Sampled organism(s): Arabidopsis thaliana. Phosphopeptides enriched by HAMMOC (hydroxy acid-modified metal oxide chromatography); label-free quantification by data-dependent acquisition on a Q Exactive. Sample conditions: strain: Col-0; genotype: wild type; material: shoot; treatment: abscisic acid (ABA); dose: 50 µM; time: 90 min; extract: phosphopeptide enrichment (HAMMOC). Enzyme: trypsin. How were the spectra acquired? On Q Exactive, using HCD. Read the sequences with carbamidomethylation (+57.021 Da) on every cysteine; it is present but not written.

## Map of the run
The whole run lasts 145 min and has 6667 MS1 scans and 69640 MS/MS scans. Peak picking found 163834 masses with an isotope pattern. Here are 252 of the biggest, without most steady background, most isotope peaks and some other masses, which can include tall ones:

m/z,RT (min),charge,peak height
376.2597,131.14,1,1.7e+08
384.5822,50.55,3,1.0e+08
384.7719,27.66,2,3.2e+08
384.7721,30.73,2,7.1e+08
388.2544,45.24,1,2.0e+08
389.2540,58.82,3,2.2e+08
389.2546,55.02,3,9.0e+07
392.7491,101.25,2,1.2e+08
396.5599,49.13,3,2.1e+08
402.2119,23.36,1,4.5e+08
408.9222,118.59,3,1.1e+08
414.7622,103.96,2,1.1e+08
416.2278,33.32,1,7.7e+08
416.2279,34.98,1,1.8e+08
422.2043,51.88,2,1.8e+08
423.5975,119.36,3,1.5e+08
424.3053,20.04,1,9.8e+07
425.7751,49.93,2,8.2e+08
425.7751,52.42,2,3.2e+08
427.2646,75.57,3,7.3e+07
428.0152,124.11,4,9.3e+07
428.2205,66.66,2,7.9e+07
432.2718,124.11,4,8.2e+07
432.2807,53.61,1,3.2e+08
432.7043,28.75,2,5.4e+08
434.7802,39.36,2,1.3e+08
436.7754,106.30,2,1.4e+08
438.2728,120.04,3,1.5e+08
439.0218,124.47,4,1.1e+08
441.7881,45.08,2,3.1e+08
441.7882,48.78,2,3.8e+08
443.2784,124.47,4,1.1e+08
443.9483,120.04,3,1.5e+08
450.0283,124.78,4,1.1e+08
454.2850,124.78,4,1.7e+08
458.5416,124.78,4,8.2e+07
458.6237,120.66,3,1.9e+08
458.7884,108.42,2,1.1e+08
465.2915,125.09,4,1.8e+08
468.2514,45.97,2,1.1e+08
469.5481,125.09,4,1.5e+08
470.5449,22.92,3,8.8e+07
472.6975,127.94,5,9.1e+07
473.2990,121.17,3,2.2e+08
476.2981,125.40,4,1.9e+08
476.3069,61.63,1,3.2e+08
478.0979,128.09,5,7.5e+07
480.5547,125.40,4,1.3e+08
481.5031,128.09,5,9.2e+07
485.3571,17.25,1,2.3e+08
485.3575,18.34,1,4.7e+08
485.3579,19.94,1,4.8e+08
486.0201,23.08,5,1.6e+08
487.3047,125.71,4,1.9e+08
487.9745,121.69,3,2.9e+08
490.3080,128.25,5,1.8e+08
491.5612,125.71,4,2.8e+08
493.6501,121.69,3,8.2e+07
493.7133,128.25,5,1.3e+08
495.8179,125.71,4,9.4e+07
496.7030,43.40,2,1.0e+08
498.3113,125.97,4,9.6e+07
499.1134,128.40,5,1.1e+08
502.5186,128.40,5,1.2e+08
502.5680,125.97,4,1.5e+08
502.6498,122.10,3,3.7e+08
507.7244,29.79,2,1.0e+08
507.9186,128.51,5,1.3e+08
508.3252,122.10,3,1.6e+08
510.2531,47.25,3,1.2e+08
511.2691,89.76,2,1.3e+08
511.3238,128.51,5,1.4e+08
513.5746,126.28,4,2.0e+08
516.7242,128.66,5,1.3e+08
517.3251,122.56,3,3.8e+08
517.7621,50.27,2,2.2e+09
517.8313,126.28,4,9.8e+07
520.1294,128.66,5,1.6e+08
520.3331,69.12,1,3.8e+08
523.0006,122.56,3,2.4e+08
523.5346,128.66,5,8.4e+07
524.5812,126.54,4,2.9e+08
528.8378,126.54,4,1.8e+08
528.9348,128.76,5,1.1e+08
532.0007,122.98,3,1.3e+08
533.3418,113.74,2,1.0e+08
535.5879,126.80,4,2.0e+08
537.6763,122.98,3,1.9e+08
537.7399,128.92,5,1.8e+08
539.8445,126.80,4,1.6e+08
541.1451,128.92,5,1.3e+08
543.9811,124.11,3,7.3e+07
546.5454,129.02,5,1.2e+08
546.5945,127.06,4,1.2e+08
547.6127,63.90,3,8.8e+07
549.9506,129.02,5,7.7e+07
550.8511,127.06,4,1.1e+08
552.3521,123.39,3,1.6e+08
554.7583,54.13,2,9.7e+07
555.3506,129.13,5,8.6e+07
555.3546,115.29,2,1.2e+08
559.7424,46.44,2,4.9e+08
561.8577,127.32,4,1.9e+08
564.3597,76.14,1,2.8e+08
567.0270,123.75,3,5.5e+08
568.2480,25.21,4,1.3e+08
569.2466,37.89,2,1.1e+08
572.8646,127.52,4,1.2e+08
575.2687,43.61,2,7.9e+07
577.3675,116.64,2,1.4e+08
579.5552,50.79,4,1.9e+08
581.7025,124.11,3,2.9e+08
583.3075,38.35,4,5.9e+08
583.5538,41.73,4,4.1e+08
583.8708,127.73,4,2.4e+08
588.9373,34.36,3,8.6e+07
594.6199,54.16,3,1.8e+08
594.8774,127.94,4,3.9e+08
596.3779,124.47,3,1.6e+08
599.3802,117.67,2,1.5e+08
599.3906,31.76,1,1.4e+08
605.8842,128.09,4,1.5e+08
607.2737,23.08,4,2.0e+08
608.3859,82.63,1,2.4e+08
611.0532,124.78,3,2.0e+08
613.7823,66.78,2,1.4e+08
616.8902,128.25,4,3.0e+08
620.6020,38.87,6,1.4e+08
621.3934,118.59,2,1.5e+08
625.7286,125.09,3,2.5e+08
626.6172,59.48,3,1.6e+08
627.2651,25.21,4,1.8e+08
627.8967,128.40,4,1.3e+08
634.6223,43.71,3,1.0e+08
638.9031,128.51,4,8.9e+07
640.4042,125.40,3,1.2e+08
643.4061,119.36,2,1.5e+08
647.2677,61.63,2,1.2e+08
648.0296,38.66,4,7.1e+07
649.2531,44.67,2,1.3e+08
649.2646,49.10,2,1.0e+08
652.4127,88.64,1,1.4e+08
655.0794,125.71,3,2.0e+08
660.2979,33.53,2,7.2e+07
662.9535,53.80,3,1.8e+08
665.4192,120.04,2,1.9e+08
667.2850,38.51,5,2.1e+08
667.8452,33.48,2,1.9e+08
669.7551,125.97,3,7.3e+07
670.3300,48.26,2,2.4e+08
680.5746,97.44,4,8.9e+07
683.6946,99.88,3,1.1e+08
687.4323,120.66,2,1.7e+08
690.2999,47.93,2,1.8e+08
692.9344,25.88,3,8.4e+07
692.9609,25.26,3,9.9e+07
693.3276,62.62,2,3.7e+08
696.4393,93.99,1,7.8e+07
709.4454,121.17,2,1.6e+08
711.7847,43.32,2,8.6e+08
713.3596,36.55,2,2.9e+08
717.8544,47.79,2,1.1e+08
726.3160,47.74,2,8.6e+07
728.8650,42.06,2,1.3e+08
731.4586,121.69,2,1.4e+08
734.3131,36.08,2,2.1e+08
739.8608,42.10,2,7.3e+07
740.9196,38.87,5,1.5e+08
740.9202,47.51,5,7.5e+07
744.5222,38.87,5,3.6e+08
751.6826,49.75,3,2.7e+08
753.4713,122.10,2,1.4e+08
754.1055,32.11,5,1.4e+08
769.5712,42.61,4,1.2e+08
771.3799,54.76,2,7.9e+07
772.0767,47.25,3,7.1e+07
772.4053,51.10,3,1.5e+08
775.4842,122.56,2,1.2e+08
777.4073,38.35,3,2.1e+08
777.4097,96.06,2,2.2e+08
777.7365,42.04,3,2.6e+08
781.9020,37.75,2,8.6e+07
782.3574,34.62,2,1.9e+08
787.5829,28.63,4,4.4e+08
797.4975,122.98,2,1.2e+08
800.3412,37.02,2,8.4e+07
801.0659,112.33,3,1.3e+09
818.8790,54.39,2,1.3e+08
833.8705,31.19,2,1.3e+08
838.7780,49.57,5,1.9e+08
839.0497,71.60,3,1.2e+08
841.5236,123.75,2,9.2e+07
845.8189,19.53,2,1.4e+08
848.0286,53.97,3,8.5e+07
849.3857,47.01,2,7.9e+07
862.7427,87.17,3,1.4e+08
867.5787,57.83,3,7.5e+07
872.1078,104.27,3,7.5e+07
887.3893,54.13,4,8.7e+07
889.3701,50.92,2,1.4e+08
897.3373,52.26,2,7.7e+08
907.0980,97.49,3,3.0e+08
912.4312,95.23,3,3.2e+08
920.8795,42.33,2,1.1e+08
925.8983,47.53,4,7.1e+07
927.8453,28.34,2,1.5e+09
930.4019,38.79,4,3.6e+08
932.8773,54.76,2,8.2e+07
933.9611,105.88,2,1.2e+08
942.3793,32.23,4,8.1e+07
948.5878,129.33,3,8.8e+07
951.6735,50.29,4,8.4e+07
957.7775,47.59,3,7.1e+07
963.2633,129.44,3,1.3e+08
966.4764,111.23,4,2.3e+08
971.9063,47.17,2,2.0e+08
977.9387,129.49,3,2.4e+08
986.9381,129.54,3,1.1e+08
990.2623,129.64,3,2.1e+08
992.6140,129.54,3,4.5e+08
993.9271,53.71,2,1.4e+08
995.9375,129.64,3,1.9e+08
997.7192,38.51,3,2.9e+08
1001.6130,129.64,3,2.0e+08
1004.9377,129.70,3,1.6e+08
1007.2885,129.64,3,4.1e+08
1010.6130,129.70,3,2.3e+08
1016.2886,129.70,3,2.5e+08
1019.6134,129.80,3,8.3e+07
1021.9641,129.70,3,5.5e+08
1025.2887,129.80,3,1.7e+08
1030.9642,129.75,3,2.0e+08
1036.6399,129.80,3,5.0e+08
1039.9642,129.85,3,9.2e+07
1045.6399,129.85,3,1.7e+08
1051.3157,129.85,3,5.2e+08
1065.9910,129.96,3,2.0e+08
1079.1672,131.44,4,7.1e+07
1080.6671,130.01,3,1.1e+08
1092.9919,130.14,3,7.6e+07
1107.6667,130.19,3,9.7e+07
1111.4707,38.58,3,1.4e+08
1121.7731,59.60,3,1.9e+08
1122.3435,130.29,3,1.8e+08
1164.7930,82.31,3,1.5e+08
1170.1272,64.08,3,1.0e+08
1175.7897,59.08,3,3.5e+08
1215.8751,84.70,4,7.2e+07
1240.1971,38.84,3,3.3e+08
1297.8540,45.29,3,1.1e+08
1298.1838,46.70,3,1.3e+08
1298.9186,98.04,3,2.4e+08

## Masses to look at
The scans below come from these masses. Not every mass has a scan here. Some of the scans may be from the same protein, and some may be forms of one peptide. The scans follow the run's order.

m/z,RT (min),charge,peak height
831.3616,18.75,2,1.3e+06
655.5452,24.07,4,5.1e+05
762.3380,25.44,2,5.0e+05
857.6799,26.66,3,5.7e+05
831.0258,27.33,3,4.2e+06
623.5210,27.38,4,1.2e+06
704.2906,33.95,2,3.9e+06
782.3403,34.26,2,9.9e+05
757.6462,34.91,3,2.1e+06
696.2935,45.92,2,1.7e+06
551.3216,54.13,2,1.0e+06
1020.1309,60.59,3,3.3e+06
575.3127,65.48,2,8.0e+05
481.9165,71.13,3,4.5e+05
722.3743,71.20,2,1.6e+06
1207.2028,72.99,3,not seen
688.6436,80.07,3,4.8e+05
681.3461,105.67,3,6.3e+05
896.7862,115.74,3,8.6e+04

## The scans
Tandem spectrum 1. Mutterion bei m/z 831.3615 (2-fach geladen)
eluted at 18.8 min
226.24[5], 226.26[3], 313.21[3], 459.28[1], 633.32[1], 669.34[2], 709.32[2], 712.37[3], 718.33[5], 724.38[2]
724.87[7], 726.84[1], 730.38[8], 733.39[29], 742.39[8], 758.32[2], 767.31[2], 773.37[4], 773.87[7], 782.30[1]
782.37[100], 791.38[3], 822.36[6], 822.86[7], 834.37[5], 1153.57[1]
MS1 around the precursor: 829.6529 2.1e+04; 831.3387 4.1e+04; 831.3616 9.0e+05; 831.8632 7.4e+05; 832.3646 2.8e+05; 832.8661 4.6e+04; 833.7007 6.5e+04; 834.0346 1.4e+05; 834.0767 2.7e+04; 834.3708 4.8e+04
Peptide: not identified

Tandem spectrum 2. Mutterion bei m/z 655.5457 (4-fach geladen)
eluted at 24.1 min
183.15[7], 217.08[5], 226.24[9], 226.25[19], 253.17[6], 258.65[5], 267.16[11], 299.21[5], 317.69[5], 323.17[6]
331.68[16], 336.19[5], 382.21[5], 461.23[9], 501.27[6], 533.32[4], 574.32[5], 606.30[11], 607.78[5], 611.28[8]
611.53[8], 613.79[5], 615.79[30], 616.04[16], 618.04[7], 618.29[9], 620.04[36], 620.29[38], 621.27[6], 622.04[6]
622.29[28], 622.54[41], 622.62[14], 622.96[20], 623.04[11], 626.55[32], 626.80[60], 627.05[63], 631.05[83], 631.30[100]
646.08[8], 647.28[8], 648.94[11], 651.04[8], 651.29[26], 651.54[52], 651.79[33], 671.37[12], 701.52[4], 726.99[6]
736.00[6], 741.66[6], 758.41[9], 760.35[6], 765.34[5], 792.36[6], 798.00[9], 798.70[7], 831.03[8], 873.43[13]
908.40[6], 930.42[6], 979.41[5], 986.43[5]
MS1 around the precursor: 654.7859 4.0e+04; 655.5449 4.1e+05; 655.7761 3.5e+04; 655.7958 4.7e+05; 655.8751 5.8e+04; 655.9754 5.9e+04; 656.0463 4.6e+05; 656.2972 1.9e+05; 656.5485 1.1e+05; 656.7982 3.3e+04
Peptide: KVAPHETEDNNTS(ph)DKDSPIANEK
Confidence in the match: medium
Not ruled out: KVAPHETEDNNT(ph)SDKDSPIANEK (very low)
The fragments leave the site open.
Source protein: DNA repair protein UVH3 (UVH3, Q9ATY5)
Explained peaks (top candidate):
- 461.23: y4
- 574.32: y5
- 671.37: y6
- 336.19: y6(2+)
- 758.41: y7
- 873.43: y8
- 501.27: y9(2+)
- 979.41: y17(2+)
- 798.00: y21(3+)
- 831.03: y22(3+)
- 299.21: b3
- 533.32: b5
- 267.16: b5(2+)
- 331.68: b6(2+)
- 382.21: b7(2+)
- 618.29: b11(2+)
- 930.42: y17-98(2+)
- 258.65: b5-17(2+)
- 323.17: b6-17(2+)
- 631.05: p-98(4+)
- 651.04: p-18(4+)
- 651.29: p-17(4+)
- 631.30: p-98(4+) 13C
- 651.54: p-17(4+) 13C
- 651.79: p-17(4+) 13C2

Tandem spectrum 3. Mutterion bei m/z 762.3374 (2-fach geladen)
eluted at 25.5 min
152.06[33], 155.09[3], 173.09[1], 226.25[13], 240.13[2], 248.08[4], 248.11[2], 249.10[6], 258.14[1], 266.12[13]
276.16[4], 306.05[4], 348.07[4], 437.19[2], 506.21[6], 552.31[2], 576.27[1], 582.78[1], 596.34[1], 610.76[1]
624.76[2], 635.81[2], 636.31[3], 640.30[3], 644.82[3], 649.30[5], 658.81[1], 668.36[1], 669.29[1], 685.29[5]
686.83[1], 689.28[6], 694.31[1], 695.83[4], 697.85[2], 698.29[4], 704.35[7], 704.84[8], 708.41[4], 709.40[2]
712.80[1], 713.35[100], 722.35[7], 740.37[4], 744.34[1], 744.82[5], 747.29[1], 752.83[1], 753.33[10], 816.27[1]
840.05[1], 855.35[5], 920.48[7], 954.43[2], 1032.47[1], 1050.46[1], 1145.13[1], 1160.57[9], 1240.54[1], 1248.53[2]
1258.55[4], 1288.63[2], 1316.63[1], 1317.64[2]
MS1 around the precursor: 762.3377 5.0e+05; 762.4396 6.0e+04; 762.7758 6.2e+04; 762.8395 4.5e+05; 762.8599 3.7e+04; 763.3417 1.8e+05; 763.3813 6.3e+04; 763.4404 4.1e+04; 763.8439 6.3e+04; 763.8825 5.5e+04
Peptide: HQGNS(ph)PDRYLEK
Confidence in the match: high
Source protein: COP1-interacting protein 7 (C24_LOCUS12611, A0A5S9XDF1)
Explained peaks:
- 276.16: y2
- 552.31: y4
- 708.41: y5
- 920.48: y7
- 1258.55: y10
- 266.12: b2
- 437.19: b4
- 816.27: b7
- 1248.53: b10
- 624.76: b10(2+)
- 689.28: b11(2+)
- 258.14: y2-18
- 1160.57: y10-98
- 1240.54: y10-18
- 1288.63: y11-98
- 644.82: y11-98(2+)
- 685.29: y11-17(2+)
- 248.11: b2-18
- 249.10: b2-17
- 506.21: b5-98
- 640.30: b11-98(2+)
- 713.35: p-98(2+)
- 753.33: p-18(2+)

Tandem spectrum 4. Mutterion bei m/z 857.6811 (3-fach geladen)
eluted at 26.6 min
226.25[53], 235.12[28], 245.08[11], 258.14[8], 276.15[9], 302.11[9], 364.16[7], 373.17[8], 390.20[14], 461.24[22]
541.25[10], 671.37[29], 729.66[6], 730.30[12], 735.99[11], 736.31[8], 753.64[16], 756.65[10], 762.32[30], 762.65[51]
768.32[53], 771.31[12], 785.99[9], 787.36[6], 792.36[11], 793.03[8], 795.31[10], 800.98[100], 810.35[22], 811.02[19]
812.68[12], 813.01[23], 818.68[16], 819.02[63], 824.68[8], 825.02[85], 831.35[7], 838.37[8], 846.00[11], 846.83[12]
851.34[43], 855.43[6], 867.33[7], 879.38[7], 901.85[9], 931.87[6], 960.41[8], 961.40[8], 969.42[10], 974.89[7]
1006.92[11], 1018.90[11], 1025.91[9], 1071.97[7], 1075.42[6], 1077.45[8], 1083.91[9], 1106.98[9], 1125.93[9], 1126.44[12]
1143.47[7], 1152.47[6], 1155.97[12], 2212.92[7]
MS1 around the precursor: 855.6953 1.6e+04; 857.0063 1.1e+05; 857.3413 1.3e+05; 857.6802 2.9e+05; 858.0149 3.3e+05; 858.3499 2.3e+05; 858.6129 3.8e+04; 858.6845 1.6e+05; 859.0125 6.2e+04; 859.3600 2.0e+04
Peptide: VAPHETEDNNTS(ph)DKDS(ph)PIANEK
Confidence in the match: medium
Not ruled out: VAPHETEDNNT(ph)SDKDS(ph)PIANEK (very low)
The fragments leave the site open.
Source protein: DNA repair protein UVH3 (UVH3, Q9ATY5)
Explained peaks (top candidate):
- 276.15: y2
- 390.20: y3
- 461.24: y4
- 671.37: y6
- 838.37: y7
- 541.25: y9(2+)
- 846.83: y14(2+)
- 1083.91: y18(2+)
- 800.98: y20(3+)
- 879.38: b8
- 867.33: b15(2+)
- 258.14: y2-18
- 373.17: y3-17
- 855.43: y8-98
- 901.85: b16-98(2+)
- 1006.92: b18-98(2+)
- 825.02: p-98(3+)
- 364.16: PHE internal

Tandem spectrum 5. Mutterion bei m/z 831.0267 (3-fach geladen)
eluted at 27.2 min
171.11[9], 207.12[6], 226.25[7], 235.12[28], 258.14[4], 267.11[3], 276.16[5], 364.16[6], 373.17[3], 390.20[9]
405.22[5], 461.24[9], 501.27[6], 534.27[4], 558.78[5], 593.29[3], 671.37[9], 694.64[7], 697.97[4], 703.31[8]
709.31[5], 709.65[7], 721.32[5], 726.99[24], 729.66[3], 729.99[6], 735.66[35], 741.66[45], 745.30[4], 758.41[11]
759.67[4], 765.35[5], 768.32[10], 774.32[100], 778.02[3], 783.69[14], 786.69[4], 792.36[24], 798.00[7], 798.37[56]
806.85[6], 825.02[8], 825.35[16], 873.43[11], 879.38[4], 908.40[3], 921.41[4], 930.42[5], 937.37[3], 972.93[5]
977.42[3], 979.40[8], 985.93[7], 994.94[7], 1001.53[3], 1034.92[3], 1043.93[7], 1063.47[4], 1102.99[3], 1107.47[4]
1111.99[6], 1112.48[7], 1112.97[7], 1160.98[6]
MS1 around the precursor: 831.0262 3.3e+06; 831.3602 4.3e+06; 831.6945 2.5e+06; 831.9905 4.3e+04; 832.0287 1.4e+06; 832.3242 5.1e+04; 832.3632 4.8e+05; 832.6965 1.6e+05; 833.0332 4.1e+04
Peptide: VAPHETEDNNTS(ph)DKDSPIANEK
Confidence in the match: fairly high
Not ruled out: VAPHETEDNNT(ph)SDKDSPIANEK (very low)
The fragments leave the site open.
Source protein: DNA repair protein UVH3 (UVH3, Q9ATY5)
Explained peaks (top candidate):
- 276.16: y2
- 390.20: y3
- 461.24: y4
- 671.37: y6
- 758.41: y7
- 873.43: y8
- 1001.53: y9
- 501.27: y9(2+)
- 558.78: y10(2+)
- 806.85: y14(2+)
- 979.40: y17(2+)
- 1043.93: y18(2+)
- 1160.98: y20(2+)
- 774.32: y20(3+)
- 798.00: y21(3+)
- 171.11: b2
- 405.22: b4
- 534.27: b5
- 879.38: b8
- 1107.47: b10
- 258.14: y2-18
- 373.17: y3-17
- 593.29: y11-98(2+)
- 930.42: y17-98(2+)
- 994.94: y18-98(2+)
- 1034.92: y18-18(2+)
- 1063.47: y19-98(2+)
- 1111.99: y20-98(2+)
- 798.37: p-98(3+)
- 825.02: p-18(3+)
- 825.35: p-17(3+)
- 364.16: PHE internal

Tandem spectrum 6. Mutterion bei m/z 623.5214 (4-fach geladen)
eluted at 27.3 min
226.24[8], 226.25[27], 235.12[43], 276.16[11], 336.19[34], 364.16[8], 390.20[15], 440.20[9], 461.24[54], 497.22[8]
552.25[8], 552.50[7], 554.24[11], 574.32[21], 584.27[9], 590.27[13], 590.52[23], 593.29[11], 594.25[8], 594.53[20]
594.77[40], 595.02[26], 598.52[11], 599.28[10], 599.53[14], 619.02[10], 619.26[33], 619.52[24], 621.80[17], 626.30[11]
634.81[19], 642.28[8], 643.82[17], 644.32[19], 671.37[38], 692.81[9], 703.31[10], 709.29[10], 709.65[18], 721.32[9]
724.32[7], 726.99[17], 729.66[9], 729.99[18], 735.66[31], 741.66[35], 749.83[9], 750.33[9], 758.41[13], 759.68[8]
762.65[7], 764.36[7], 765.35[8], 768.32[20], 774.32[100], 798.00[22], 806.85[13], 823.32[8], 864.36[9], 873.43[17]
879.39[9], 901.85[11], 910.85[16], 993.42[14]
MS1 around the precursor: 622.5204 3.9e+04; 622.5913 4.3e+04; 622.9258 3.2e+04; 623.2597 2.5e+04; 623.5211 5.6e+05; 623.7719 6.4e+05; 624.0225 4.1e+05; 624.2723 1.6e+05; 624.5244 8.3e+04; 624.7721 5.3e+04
The same neutral mass as scan 5, at another charge and at about the same time. The peaks in common include that scan's y3, y4, y6, y7, y8, y14(2+), y20(3+) and y21(3+).
Peptide: VAPHETEDNNTS(ph)DKDSPIANEK
Confidence in the match: high
Source protein: DNA repair protein UVH3 (UVH3, Q9ATY5)
Explained peaks:
- 276.16: y2
- 390.20: y3
- 461.24: y4
- 574.32: y5
- 671.37: y6
- 336.19: y6(2+)
- 758.41: y7
- 873.43: y8
- 642.28: y11(2+)
- 749.83: y13(2+)
- 806.85: y14(2+)
- 864.36: y15(2+)
- 774.32: y20(3+)
- 798.00: y21(3+)
- 764.36: b7
- 879.39: b8
- 440.20: b8(2+)
- 993.42: b9
- 497.22: b9(2+)
- 554.24: b10(2+)
- 910.85: b16(2+)
- 593.29: y11-98(2+)
- 643.82: y12-98(2+)
- 901.85: b16-18(2+)
- 619.02: p-18(4+)
- 619.26: p-17(4+)
- 235.12: PH internal
- 364.16: PHE internal
- 594.25: PHETE internal
- 619.52: p-17(4+) 13C
- 644.32: y12-98(2+) 13C
- 750.33: y13(2+) 13C

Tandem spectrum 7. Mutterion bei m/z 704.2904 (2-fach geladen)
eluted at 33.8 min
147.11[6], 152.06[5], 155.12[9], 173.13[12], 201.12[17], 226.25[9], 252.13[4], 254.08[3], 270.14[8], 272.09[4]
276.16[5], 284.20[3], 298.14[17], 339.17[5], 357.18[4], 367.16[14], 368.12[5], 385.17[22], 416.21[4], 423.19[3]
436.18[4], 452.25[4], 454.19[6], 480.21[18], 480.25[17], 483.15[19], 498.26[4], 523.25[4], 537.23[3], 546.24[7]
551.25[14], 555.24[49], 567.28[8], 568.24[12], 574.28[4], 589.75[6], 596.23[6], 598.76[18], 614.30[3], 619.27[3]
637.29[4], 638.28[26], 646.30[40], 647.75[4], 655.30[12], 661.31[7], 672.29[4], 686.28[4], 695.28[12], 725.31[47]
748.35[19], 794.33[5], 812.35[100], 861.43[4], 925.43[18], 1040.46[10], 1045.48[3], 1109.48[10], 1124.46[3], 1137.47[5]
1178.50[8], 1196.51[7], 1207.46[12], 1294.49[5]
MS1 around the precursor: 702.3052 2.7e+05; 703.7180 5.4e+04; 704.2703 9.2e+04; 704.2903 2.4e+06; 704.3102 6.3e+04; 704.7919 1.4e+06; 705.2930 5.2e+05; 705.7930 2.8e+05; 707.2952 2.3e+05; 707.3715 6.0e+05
Peptide: LSS(ph)DLSSSAGM(ox)EK
Confidence in the match: high
Source protein: COP1-interacting protein 7 (C24_LOCUS12611, A0A5S9XDF1)
Explained peaks:
- 147.11: y1
- 276.16: y2
- 423.19: y3
- 480.21: y4
- 551.25: y5
- 638.28: y6
- 725.31: y7
- 812.35: y8
- 925.43: y9
- 1040.46: y10
- 1207.46: y11
- 1294.49: y12
- 647.75: y12(2+)
- 201.12: b2
- 368.12: b3
- 483.15: b4
- 596.23: b5
- 416.21: y4-64
- 574.28: y6-64
- 661.31: y7-64
- 748.35: y8-64
- 794.33: y8-18
- 861.43: y9-64
- 1109.48: y11-98
- 555.24: y11-98(2+)
- 1196.51: y12-98
- 598.76: y12-98(2+)
- 270.14: b3-98
- 385.17: b4-98
- 498.26: b5-98
- 173.13: a2
- 568.24: a5
- 655.30: p-98(2+)
- 672.29: p-64(2+)
- 695.28: p-18(2+)

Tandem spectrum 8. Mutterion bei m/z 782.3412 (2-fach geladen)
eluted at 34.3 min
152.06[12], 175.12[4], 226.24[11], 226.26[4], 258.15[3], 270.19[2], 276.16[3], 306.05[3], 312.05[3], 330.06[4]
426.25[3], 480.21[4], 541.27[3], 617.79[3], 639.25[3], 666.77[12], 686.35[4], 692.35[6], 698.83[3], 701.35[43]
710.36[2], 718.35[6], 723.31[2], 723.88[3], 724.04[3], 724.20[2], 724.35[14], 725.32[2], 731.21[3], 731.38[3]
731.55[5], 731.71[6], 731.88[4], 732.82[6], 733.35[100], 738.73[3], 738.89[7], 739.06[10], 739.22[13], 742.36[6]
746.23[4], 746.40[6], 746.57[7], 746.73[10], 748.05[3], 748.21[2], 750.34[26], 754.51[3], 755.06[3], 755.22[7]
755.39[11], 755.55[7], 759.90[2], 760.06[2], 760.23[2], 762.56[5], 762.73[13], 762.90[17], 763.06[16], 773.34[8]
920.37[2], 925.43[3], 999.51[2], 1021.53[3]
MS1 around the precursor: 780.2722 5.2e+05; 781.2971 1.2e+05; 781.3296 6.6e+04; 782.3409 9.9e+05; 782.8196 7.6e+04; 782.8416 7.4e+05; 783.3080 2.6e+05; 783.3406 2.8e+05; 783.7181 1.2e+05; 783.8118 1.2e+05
Relative to scan 7, the neutral mass is about 156.10 Da heavier. The peaks in common include that scan's y2, y4, y7 and y9. Shifted by that mass: that scan's b4 to 639.25 (b5 here).
Peptide: RLSS(ph)DLSSSAGM(ox)EK
Confidence in the match: low
Not ruled out: RLS(ph)SDLSSSAGM(ox)EK (very low)
The fragments leave the site open.
Source protein: COP1-interacting protein 7 (C24_LOCUS12611, A0A5S9XDF1)
Explained peaks (top candidate):
- 276.16: y2
- 480.21: y4
- 725.32: y7
- 925.43: y9
- 270.19: b2
- 639.25: b5
- 258.15: y2-18
- 426.25: b4-98
- 541.27: b5-98
- 733.35: p-98(2+)
- 750.34: p-64(2+)
- 773.34: p-18(2+)

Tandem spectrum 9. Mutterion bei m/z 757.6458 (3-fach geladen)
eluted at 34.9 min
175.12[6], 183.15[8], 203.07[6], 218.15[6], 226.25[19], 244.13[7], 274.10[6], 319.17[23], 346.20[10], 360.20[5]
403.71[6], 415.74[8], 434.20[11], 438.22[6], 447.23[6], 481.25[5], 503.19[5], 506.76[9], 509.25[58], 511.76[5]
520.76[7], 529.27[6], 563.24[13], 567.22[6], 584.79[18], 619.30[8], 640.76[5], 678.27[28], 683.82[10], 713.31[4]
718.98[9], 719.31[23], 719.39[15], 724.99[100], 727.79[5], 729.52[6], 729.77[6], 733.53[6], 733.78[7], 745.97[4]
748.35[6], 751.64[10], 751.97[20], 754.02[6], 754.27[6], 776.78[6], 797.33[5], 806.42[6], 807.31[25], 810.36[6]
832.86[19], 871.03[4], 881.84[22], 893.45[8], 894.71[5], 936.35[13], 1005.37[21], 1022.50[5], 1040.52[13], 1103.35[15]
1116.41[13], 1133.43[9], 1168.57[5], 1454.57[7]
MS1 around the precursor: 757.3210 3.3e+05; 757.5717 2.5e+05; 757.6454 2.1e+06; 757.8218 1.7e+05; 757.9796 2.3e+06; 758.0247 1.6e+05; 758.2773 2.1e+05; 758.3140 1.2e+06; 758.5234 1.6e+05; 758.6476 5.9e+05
Peptide: KDQHPISSFQS(ph)EEDEDGSR
Confidence in the match: high
Source protein: COP1-interacting protein 7 (C24_LOCUS12611, A0A5S9XDF1)
Explained peaks:
- 175.12: y1
- 319.17: y3
- 434.20: y4
- 563.24: y5
- 678.27: y6
- 807.31: y7
- 936.35: y8
- 1103.35: y9
- 776.78: y13(2+)
- 881.84: y15(2+)
- 244.13: b2
- 509.25: b4
- 719.39: b6
- 360.20: b6(2+)
- 806.42: b7
- 403.71: b7(2+)
- 893.45: b8
- 447.23: b8(2+)
- 1040.52: b9
- 520.76: b9(2+)
- 1168.57: b10
- 584.79: b10(2+)
- 797.33: b13(2+)
- 503.19: y9-98(2+)
- 1133.43: y10-98
- 567.22: y10-98(2+)
- 640.76: y11-98(2+)
- 1454.57: y13-98
- 727.79: y13-98(2+)
- 832.86: y15-98(2+)
- 438.22: b8-18(2+)
- 1022.50: b9-18
- 511.76: b9-18(2+)
- 619.30: b11-98(2+)
- 683.82: b12-98(2+)
- 748.35: b13-98(2+)
- 481.25: a4
- 724.99: p-98(3+)
- 751.64: p-18(3+)
- 751.97: p-17(3+)

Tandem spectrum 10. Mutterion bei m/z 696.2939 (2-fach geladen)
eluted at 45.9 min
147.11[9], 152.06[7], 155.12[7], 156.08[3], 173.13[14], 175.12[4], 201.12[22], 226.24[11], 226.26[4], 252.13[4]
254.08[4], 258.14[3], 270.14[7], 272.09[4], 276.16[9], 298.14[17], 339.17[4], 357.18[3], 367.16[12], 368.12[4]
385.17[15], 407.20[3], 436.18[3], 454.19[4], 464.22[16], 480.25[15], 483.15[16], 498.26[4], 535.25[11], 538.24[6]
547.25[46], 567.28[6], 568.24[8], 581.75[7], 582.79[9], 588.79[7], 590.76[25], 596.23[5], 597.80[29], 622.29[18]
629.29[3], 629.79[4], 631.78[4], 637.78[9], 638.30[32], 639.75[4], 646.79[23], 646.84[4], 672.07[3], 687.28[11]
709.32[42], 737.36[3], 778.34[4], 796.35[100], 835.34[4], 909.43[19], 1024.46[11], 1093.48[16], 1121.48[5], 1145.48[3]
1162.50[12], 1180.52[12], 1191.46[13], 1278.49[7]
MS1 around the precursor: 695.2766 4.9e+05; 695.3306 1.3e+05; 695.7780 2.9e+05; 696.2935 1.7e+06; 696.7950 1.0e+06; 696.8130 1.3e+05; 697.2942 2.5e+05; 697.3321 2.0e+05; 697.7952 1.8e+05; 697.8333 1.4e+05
Compared with scan 7, this peptide measures about 15.99 Da lighter. The peaks in common include that scan's b2, b3, b4, b5, y1 and y2. Moved by the same mass: that scan's y3 to 407.20, y4 to 464.22, y5 to 535.25, y6 to 622.29, y7 to 709.32.
Peptide: LSS(ph)DLSSSAGMEK
Confidence in the match: high
Source protein: COP1-interacting protein 7 (C24_LOCUS12611, A0A5S9XDF1)
Explained peaks:
- 147.11: y1
- 276.16: y2
- 407.20: y3
- 464.22: y4
- 535.25: y5
- 622.29: y6
- 709.32: y7
- 796.35: y8
- 909.43: y9
- 1024.46: y10
- 1191.46: y11
- 1278.49: y12
- 639.75: y12(2+)
- 201.12: b2
- 368.12: b3
- 483.15: b4
- 596.23: b5
- 258.14: y2-18
- 778.34: y8-18
- 1093.48: y11-98
- 547.25: y11-98(2+)
- 1180.52: y12-98
- 590.76: y12-98(2+)
- 270.14: b3-98
- 385.17: b4-98
- 498.26: b5-98
- 173.13: a2
- 568.24: a5
- 687.28: p-18(2+)

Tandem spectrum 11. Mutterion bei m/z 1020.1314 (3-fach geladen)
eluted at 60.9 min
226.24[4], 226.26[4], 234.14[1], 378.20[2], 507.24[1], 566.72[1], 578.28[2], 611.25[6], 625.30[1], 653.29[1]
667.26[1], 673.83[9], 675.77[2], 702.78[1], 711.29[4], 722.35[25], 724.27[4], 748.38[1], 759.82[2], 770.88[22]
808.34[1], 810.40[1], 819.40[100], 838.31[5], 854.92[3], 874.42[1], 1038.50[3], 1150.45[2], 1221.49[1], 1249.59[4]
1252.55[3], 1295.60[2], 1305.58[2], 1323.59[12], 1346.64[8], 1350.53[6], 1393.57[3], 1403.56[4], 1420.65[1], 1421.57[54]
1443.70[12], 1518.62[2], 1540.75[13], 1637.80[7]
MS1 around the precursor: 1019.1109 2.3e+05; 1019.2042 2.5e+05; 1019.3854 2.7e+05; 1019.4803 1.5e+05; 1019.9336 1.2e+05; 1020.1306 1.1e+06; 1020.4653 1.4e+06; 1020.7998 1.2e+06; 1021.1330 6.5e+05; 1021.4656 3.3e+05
Peptide: (ac)-SSS(ph)PSRNPTNAEAPPPPPTSTDAVAEGSSK
Confidence in the match: low
Not ruled out: (ac)-S(ph)SSPSRNPTNAEAPPPPPTSTDAVAEGSSK (very low); (ac)-SS(ph)SPSRNPTNAEAPPPPPTSTDAVAEGSSK (very low); (ac)-SSSPS(ph)RNPTNAEAPPPPPTSTDAVAEGSSK (very low)
The fragments leave the site open.
Source protein: Protein REVEILLE 8 (RVE8, Q8RWU3)
Explained peaks (top candidate):
- 234.14: y2
- 378.20: y4
- 507.24: y5
- 578.28: y6
- 748.38: y8
- 1249.59: y13
- 625.30: y13(2+)
- 1346.64: y14
- 673.83: y14(2+)
- 1443.70: y15
- 722.35: y15(2+)
- 1540.75: y16
- 770.88: y16(2+)
- 1637.80: y17
- 819.40: y17(2+)
- 854.92: y18(2+)
- 724.27: b6
- 838.31: b7
- 1150.45: b10
- 1221.49: b11
- 611.25: b11(2+)
- 1350.53: b12
- 675.77: b12(2+)
- 1421.57: b13
- 711.29: b13(2+)
- 1518.62: b14
- 759.82: b14(2+)
- 808.34: b15(2+)
- 810.40: y17-18(2+)
- 566.72: b10-18(2+)
- 1252.55: b12-98
- 667.26: b12-17(2+)
- 1323.59: b13-98
- 1403.56: b13-18
- 702.78: b13-17(2+)
- 1420.65: b14-98
- 1393.57: a13

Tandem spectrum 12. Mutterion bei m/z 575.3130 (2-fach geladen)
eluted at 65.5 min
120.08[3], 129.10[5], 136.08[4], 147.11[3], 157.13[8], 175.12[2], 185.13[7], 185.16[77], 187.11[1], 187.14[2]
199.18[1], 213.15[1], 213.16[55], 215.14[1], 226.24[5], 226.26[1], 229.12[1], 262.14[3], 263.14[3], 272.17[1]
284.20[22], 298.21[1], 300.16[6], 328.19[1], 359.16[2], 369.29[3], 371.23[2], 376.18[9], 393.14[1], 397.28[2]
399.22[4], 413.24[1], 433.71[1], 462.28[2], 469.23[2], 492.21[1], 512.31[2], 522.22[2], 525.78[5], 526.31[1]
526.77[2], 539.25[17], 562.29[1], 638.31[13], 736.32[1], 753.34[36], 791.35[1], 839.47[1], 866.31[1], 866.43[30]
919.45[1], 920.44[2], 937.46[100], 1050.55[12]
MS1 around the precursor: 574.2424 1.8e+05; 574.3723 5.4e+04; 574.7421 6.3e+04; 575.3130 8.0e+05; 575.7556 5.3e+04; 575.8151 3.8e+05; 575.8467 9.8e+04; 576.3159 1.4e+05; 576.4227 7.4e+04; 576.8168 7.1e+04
Peptide: VLALDVYNDK
Confidence in the match: high
Source protein: UDP-D-apiose/UDP-D-xylose synthase 2 (AXS2, Q9SGE0) (or a close relative)
Explained peaks:
- 147.11: y1
- 262.14: y2
- 376.18: y3
- 539.25: y4
- 638.31: y5
- 753.34: y6
- 866.43: y7
- 433.71: y7(2+)
- 937.46: y8
- 469.23: y8(2+)
- 1050.55: y9
- 525.78: y9(2+)
- 213.16: b2
- 284.20: b3
- 397.28: b4
- 512.31: b5
- 129.10: y1-18
- 359.16: y3-17
- 522.22: y4-17
- 736.32: y6-17
- 919.45: y8-18
- 920.44: y8-17
- 185.16: a2
- 369.29: a4
- 157.13: LA-28 internal
- 185.13: LA internal
- 229.12: LD internal
- 263.14: VY internal
- 298.21: LAL internal
- 300.16: ALD internal
- 328.19: LDV internal
- 393.14: YND internal
- 399.22: ALDV internal
- 413.24: LALD internal
- 492.21: DVYN internal
- 136.08: imm. Y

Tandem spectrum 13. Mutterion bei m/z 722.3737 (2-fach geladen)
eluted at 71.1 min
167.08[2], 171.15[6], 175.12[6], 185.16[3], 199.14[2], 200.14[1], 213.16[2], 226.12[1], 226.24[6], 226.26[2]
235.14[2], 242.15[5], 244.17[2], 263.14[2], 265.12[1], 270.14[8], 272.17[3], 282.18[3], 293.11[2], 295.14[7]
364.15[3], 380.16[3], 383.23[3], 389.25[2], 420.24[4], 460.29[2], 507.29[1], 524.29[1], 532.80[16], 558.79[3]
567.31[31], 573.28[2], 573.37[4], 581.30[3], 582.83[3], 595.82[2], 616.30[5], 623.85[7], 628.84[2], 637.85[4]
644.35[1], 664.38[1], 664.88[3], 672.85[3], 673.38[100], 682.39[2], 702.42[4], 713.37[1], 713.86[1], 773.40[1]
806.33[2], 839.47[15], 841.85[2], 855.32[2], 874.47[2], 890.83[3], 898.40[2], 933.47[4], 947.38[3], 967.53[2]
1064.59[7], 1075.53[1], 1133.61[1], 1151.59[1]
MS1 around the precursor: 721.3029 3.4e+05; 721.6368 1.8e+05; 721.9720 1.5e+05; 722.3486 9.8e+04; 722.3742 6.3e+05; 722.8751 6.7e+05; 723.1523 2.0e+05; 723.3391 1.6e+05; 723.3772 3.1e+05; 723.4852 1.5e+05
Peptide: VIS(ph)PQHELATLR
Confidence in the match: high
Source protein: Protein REVEILLE 8 (RVE8, Q8RWU3)
Explained peaks:
- 175.12: y1
- 389.25: y3
- 460.29: y4
- 573.37: y5
- 702.42: y6
- 839.47: y7
- 420.24: y7(2+)
- 967.53: y8
- 1064.59: y9
- 532.80: y9(2+)
- 616.30: y10(2+)
- 213.16: b2
- 380.16: b3
- 1133.61: y10-98
- 567.31: y10-98(2+)
- 623.85: y11-98(2+)
- 282.18: b3-98
- 507.29: b5-98
- 644.35: b6-98
- 773.40: b7-98
- 185.16: a2
- 673.38: p-98(2+)
- 713.37: p-18(2+)
- 713.86: p-17(2+)
- 226.12: PQ internal

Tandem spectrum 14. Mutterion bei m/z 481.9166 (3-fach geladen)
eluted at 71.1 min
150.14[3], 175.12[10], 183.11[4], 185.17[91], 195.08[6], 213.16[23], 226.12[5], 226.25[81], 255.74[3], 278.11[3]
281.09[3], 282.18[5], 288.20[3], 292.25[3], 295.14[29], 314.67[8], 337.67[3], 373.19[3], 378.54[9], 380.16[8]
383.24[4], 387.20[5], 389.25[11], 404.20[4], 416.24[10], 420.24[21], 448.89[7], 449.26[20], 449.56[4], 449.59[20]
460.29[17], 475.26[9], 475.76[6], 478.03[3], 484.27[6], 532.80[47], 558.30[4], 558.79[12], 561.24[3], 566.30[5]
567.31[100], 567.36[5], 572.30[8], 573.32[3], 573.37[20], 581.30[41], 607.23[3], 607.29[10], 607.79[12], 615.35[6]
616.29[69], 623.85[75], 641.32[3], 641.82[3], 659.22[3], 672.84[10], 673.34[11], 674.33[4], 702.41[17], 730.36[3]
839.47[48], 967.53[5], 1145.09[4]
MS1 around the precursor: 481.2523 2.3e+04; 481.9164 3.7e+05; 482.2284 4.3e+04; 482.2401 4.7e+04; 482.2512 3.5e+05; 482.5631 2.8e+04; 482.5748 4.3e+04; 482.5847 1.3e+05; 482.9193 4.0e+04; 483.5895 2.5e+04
Same neutral mass as scan 13, in a different charge state and at about the same time. Shared peaks include scan 13's y4, y5, y6, y7, y7(2+), y8, y9(2+) and y10(2+).
Peptide: VIS(ph)PQHELATLR
Confidence in the match: high
Source protein: Protein REVEILLE 8 (RVE8, Q8RWU3)
Explained peaks:
- 175.12: y1
- 288.20: y2
- 389.25: y3
- 460.29: y4
- 573.37: y5
- 702.41: y6
- 839.47: y7
- 420.24: y7(2+)
- 967.53: y8
- 484.27: y8(2+)
- 532.80: y9(2+)
- 616.29: y10(2+)
- 672.84: y11(2+)
- 448.89: y11(3+)
- 213.16: b2
- 380.16: b3
- 475.26: y8-18(2+)
- 475.76: y8-17(2+)
- 567.31: y10-98(2+)
- 607.29: y10-18(2+)
- 623.85: y11-98(2+)
- 282.18: b3-98
- 387.20: b7-98(2+)
- 185.17: a2
- 449.26: p-98(3+)
- 226.12: PQ internal
- 281.09: IS(ph) internal
- 449.59: p-98(3+) 13C
- 607.79: y10-18(2+) 13C
- 673.34: y11(2+) 13C

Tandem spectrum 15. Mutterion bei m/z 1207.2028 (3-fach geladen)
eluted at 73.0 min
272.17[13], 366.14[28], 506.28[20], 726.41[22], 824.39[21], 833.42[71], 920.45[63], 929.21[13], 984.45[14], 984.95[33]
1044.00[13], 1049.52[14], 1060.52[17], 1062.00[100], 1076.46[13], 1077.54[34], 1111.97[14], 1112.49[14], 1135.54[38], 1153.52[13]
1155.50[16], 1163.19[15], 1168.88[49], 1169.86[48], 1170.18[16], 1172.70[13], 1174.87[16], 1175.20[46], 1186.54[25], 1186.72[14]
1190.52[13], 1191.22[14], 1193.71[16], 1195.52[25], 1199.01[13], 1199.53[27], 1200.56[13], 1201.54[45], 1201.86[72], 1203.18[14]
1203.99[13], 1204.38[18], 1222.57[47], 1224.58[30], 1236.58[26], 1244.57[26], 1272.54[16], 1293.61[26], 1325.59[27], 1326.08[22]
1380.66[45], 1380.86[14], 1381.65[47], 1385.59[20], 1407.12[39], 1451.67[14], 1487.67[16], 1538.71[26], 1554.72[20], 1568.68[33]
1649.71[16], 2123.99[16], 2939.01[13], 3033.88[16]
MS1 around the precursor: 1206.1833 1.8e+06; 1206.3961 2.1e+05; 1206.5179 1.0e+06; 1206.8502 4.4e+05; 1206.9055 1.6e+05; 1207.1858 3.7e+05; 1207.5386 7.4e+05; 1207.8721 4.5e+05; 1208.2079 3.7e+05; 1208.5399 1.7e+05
Peptide: IPQNSDVSHVFSSSS(ph)PSSSASASASSQSPETAM(ox)IR
Confidence in the match: very low
Not ruled out: IPQNSDVSHVFSS(ph)SSPSSSASASASSQSPETAM(ox)IR (very low); IPQNSDVSHVFS(ph)SSSPSSSASASASSQSPETAM(ox)IR (very low); IPQNSDVSHVFSSS(ph)SPSSSASASASSQSPETAM(ox)IR (very low)
The fragments leave the site open.
Source protein: BTB/POZ domain-containing protein At3g19850 (At3g19850, Q9LT24)
Explained peaks (top candidate):
- 506.28: y4
- 833.42: y7
- 920.45: y8
- 1135.54: y10
- 1222.57: y11
- 1293.61: y12
- 1380.66: y13
- 1451.67: y14
- 1538.71: y15
- 984.45: y20(2+)
- 1077.54: b10
- 1224.58: b11
- 1199.53: b24(2+)
- 2123.99: y22-98
- 824.39: b8-17
- 1060.52: b10-17
- 1381.65: b13-17
- 1554.72: b15-98
- 1076.46: b21-17(2+)
- 1111.97: b22-17(2+)
- 1155.50: b23-17(2+)
- 1190.52: b24-18(2+)
- 1385.59: b28-17(2+)
- 1201.54: p-17(3+)

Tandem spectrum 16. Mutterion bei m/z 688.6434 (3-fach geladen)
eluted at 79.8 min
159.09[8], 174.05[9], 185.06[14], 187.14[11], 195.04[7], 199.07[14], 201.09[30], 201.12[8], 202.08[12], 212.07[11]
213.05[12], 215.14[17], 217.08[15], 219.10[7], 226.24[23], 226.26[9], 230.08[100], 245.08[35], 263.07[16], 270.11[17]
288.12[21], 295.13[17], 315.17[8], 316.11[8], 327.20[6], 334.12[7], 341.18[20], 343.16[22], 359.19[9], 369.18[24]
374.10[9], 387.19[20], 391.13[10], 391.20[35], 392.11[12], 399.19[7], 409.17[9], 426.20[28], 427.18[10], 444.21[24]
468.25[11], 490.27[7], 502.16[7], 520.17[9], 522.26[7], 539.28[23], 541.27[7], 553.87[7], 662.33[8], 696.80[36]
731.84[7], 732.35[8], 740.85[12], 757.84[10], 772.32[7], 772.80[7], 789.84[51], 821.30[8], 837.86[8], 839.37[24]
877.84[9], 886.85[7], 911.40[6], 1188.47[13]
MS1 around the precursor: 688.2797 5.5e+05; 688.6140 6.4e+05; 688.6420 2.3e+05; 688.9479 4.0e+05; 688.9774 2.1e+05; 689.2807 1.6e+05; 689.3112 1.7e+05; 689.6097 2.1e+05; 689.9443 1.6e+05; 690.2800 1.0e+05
Peptide: ESAVVWGSS(ph)PDHLEVPM(ox)K
Confidence in the match: medium
Not ruled out: ESAVVWGS(ph)SPDHLEVPM(ox)K (very low)
The fragments leave the site open.
Source protein: Intracellular protein transporter (Q8LG72)
Explained peaks (top candidate):
- 391.20: y3
- 490.27: y4
- 541.27: y9(2+)
- 696.80: y12(2+)
- 789.84: y13(2+)
- 839.37: y14(2+)
- 217.08: b2
- 288.12: b3
- 387.19: b4
- 327.20: y3-64
- 740.85: y13-98(2+)
- 757.84: y13-64(2+)
- 199.07: b2-18
- 270.11: b3-18
- 369.18: b4-18
- 468.25: b5-18
- 359.19: a4
- 159.09: imm. W

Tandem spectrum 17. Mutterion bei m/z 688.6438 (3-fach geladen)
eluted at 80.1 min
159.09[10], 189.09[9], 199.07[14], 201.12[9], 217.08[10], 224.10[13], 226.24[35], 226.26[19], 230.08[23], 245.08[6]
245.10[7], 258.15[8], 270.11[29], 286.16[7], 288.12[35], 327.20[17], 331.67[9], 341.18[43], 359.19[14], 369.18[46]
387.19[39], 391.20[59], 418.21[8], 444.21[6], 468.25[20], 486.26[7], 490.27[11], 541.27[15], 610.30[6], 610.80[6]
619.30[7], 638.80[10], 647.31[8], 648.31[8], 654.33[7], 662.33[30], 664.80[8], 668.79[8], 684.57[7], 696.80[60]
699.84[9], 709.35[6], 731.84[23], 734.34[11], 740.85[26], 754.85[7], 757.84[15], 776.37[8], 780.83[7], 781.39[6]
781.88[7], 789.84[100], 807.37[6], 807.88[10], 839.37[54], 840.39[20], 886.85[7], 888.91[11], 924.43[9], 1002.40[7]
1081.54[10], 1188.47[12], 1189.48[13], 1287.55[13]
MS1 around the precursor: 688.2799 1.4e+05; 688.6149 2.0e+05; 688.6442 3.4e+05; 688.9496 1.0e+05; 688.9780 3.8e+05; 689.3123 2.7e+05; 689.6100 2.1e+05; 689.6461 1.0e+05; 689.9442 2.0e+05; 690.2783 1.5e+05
Peptide: ESAVVWGSS(ph)PDHLEVPM(ox)K
Confidence in the match: medium
Not ruled out: ESAVVWGS(ph)SPDHLEVPM(ox)K (very low)
The fragments leave the site open.
Source protein: Intracellular protein transporter (Q8LG72)
Explained peaks (top candidate):
- 391.20: y3
- 490.27: y4
- 1081.54: y9
- 541.27: y9(2+)
- 696.80: y12(2+)
- 789.84: y13(2+)
- 839.37: y14(2+)
- 888.91: y15(2+)
- 924.43: y16(2+)
- 217.08: b2
- 288.12: b3
- 387.19: b4
- 486.26: b5
- 327.20: y3-64
- 664.80: y12-64(2+)
- 740.85: y13-98(2+)
- 757.84: y13-64(2+)
- 780.83: y13-18(2+)
- 807.37: y14-64(2+)
- 199.07: b2-18
- 270.11: b3-18
- 369.18: b4-18
- 468.25: b5-18
- 654.33: b6-18
- 189.09: a2
- 359.19: a4
- 245.10: PM(ox) internal
- 258.15: SAV internal
- 286.16: VW internal
- 159.09: imm. W
- 807.88: y14-64(2+) 13C

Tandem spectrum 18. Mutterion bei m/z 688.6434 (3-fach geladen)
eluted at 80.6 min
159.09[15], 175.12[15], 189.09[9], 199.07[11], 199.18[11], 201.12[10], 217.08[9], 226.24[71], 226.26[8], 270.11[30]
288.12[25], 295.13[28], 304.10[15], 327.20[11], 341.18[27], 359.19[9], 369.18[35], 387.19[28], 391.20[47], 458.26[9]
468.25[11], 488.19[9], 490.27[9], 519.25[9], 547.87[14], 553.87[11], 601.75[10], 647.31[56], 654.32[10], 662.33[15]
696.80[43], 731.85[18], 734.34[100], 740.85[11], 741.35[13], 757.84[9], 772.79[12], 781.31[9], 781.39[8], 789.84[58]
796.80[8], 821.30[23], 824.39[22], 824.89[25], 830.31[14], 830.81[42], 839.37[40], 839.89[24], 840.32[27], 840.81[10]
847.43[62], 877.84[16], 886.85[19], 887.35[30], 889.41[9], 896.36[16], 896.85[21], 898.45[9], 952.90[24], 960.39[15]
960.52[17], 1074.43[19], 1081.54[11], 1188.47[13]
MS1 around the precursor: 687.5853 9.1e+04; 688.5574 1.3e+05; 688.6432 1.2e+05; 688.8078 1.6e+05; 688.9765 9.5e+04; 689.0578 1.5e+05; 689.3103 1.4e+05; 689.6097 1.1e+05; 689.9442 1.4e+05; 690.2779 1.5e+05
Peptide: ESAVVWGSS(ph)PDHLEVPM(ox)K
Confidence in the match: medium
Not ruled out: ESAVVWGS(ph)SPDHLEVPM(ox)K (very low)
The fragments leave the site open.
Source protein: Intracellular protein transporter (Q8LG72)
Explained peaks (top candidate):
- 391.20: y3
- 490.27: y4
- 1081.54: y9
- 696.80: y12(2+)
- 789.84: y13(2+)
- 839.37: y14(2+)
- 217.08: b2
- 288.12: b3
- 387.19: b4
- 327.20: y3-64
- 740.85: y13-98(2+)
- 757.84: y13-64(2+)
- 199.07: b2-18
- 270.11: b3-18
- 369.18: b4-18
- 468.25: b5-18
- 654.32: b6-18
- 189.09: a2
- 359.19: a4
- 159.09: imm. W
- 741.35: y13-98(2+) 13C
Probably mixed in: MHFHDCFVQGCDGSILISGANTER (4+), giving y1 175.12, y4 519.25, y6 647.31, y7 734.34, y8 847.43, y9 960.52, b8 1074.43

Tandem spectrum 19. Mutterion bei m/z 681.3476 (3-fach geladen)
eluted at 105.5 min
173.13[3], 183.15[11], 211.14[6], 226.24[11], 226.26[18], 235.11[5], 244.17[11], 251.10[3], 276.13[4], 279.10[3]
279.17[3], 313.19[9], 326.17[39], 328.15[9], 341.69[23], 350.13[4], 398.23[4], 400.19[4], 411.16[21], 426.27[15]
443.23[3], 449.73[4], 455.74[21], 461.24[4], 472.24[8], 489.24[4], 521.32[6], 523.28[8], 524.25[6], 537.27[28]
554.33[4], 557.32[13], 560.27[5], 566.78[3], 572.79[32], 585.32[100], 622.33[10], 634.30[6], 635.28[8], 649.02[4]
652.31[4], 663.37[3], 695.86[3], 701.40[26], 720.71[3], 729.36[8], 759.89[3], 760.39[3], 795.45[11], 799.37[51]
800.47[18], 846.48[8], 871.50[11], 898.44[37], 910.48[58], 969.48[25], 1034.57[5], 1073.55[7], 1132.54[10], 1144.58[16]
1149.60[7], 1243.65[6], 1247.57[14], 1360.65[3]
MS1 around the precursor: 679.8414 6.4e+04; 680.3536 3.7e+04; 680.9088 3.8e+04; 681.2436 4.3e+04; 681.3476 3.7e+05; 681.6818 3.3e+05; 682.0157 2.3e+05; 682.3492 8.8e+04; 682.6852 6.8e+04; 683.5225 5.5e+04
Peptide: M(ox)RPAIPLDYAVFQLS(ph)PK
Confidence in the match: high
Source protein: COP1-interacting protein 7 (C24_LOCUS12611, A0A5S9XDF1)
Explained peaks:
- 244.17: y2
- 411.16: y3
- 524.25: y4
- 652.31: y5
- 799.37: y6
- 400.19: y6(2+)
- 898.44: y7
- 449.73: y7(2+)
- 969.48: y8
- 1132.54: y9
- 566.78: y9(2+)
- 1247.57: y10
- 1360.65: y11
- 729.36: y12(2+)
- 472.24: b4
- 585.32: b5
- 341.69: b6(2+)
- 795.45: b7
- 398.23: b7(2+)
- 910.48: b8
- 455.74: b8(2+)
- 1073.55: b9
- 537.27: b9(2+)
- 1144.58: b10
- 572.79: b10(2+)
- 1243.65: b11
- 622.33: b11(2+)
- 695.86: b12(2+)
- 759.89: b13(2+)
- 313.19: y3-98
- 426.27: y4-98
- 554.33: y5-98
- 634.30: y5-18
- 635.28: y5-17
- 701.40: y6-98
- 800.47: y7-98
- 871.50: y8-98
- 1034.57: y9-98
- 1149.60: y10-98
- 521.32: b5-64
- 846.48: b8-64
- 557.32: a5
- 183.15: IP-28 internal
- 211.14: IP internal
- 235.11: YA internal
- 251.10: DY-28 internal
- 276.13: FQ internal
- 279.10: DY internal
- 326.17: PLD internal
- 350.13: DYA internal
- 489.24: PLDY internal
- 560.27: PLDYA internal
- 760.39: b13(2+) 13C

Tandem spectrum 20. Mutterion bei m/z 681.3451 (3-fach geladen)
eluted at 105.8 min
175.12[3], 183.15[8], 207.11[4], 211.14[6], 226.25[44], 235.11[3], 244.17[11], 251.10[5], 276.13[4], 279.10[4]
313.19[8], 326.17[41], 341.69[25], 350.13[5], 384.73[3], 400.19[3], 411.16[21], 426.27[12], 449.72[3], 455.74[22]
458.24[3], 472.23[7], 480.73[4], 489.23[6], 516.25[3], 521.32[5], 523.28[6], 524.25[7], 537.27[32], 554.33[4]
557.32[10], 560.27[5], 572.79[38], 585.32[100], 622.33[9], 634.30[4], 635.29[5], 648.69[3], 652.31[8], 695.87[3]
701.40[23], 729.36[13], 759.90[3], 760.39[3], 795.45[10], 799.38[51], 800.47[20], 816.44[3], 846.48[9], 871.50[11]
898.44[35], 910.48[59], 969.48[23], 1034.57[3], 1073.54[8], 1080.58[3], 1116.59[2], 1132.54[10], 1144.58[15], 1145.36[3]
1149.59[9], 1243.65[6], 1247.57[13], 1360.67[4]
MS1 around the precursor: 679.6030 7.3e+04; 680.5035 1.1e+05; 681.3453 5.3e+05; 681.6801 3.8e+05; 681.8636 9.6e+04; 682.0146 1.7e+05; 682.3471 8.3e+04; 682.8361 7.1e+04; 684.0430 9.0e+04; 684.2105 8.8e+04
The same precursor as scan 19 and at about the same time. Shared peaks include scan 19's y6, y6(2+), y7, y7(2+), y8, y9, y10 and y12(2+).
Peptide: M(ox)RPAIPLDYAVFQLS(ph)PK
Confidence in the match: high
Source protein: COP1-interacting protein 7 (C24_LOCUS12611, A0A5S9XDF1)
Explained peaks:
- 244.17: y2
- 411.16: y3
- 524.25: y4
- 652.31: y5
- 799.38: y6
- 400.19: y6(2+)
- 898.44: y7
- 449.72: y7(2+)
- 969.48: y8
- 1132.54: y9
- 1247.57: y10
- 729.36: y12(2+)
- 472.23: b4
- 585.32: b5
- 341.69: b6(2+)
- 795.45: b7
- 910.48: b8
- 455.74: b8(2+)
- 1073.54: b9
- 537.27: b9(2+)
- 1144.58: b10
- 572.79: b10(2+)
- 1243.65: b11
- 622.33: b11(2+)
- 695.87: b12(2+)
- 759.90: b13(2+)
- 816.44: b14(2+)
- 313.19: y3-98
- 426.27: y4-98
- 554.33: y5-98
- 634.30: y5-18
- 635.29: y5-17
- 701.40: y6-98
- 800.47: y7-98
- 871.50: y8-98
- 1034.57: y9-98
- 1149.59: y10-98
- 521.32: b5-64
- 846.48: b8-64
- 1080.58: b10-64
- 557.32: a5
- 1116.59: a10
- 648.69: p-98(3+)
- 183.15: IP-28 internal
- 207.11: YA-28 internal
- 211.14: IP internal
- 235.11: YA internal
- 251.10: DY-28 internal
- 276.13: FQ internal
- 279.10: DY internal
- 326.17: PLD internal
- 350.13: DYA internal
- 489.23: PLDY internal
- 560.27: PLDYA internal
- 760.39: b13(2+) 13C

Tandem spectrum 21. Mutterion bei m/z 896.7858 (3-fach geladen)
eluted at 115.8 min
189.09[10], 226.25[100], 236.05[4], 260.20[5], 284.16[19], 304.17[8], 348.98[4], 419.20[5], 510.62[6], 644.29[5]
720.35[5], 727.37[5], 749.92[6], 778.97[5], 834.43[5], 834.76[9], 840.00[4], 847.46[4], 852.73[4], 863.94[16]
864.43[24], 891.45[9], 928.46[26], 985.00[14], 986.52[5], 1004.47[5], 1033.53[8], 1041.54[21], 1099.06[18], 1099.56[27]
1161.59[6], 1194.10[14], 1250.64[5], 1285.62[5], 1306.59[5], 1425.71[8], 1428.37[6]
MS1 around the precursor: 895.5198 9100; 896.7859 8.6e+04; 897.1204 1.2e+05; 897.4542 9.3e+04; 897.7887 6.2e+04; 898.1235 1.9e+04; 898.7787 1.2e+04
Peptide: TSLW(kyn)DLLESTLTYQHTTYAEAIK
Confidence in the match: fairly high
Source protein: UDP-D-apiose/UDP-D-xylose synthase 2 (AXS2, Q9SGE0)
Explained peaks:
- 260.20: y2
- 1033.53: y9
- 1161.59: y10
- 1425.71: y12
- 863.94: y15(2+)
- 928.46: y16(2+)
- 985.00: y17(2+)
- 1041.54: y18(2+)
- 1099.06: y19(2+)
- 1194.10: y20(2+)
- 1250.64: y21(2+)
- 189.09: b2
- 284.16: b3-18
- 304.17: LW(kyn) internal
- 419.20: LW(kyn)D internal
- 864.43: y15(2+) 13C
- 1099.56: y19(2+) 13C

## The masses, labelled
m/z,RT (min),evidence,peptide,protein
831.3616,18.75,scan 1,unknown,-
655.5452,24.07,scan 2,KVAPHETEDNNTS(ph)DKDSPIANEK (site uncertain),UVH3
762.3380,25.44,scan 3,HQGNS(ph)PDRYLEK,COP1-interacting protein 7 (A0A5S9XDF1)
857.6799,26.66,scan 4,VAPHETEDNNTS(ph)DKDS(ph)PIANEK (site uncertain),UVH3
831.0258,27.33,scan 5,VAPHETEDNNTS(ph)DKDSPIANEK (site uncertain),UVH3
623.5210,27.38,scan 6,VAPHETEDNNTS(ph)DKDSPIANEK,UVH3
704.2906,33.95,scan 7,LSS(ph)DLSSSAGM(ox)EK,COP1-interacting protein 7 (A0A5S9XDF1)
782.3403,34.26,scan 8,RLSS(ph)DLSSSAGM(ox)EK (site uncertain),COP1-interacting protein 7 (A0A5S9XDF1)
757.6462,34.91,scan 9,KDQHPISSFQS(ph)EEDEDGSR,COP1-interacting protein 7 (A0A5S9XDF1)
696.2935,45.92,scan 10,LSS(ph)DLSSSAGMEK,COP1-interacting protein 7 (A0A5S9XDF1)
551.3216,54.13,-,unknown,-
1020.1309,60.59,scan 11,(ac)-SSS(ph)PSRNPTNAEAPPPPPTSTDAVAEGSSK (site uncertain),RVE8
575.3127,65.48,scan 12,VLALDVYNDK,AXS2 (or a close relative)
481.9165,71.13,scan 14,VIS(ph)PQHELATLR,RVE8
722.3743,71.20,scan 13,VIS(ph)PQHELATLR,RVE8
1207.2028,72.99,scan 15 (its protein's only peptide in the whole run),IPQNSDVSHVFSSSS(ph)PSSSASASASSQSPETAM(ox)IR (site uncertain),At3g19850 (rests on one peptide)
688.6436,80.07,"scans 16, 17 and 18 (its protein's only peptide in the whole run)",ESAVVWGSS(ph)PDHLEVPM(ox)K (site uncertain),Intracellular protein transporter (Q8LG72) (rests on one peptide)
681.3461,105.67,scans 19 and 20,M(ox)RPAIPLDYAVFQLS(ph)PK,COP1-interacting protein 7 (A0A5S9XDF1)
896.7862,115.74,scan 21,TSLW(kyn)DLLESTLTYQHTTYAEAIK,AXS2

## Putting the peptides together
- Scans 2, 4, 5 and 6: 2 peptides of DNA repair protein UVH3 (UVH3, Q9ATY5). These scans cover residues 1231-1253 of its 1479 residues.
- Scans 3, 7, 8, 9, 10, 19 and 20: 5 peptides of COP1-interacting protein 7 (C24_LOCUS12611, A0A5S9XDF1). These scans cover residues 23-39, 357-370, 486-497 and 848-866 of its 1329 residues.
- Scans 11, 13 and 14: 2 peptides of Protein REVEILLE 8 (RVE8, Q8RWU3). These scans cover residues 2-31 and 155-166 of its 298 residues.
- Scans 12 and 21: 2 peptides of UDP-D-apiose/UDP-D-xylose synthase 2 (AXS2, Q9SGE0). These scans cover residues 45-54 and 358-380 of its 389 residues. 1 of the peptides could also come from a close relative.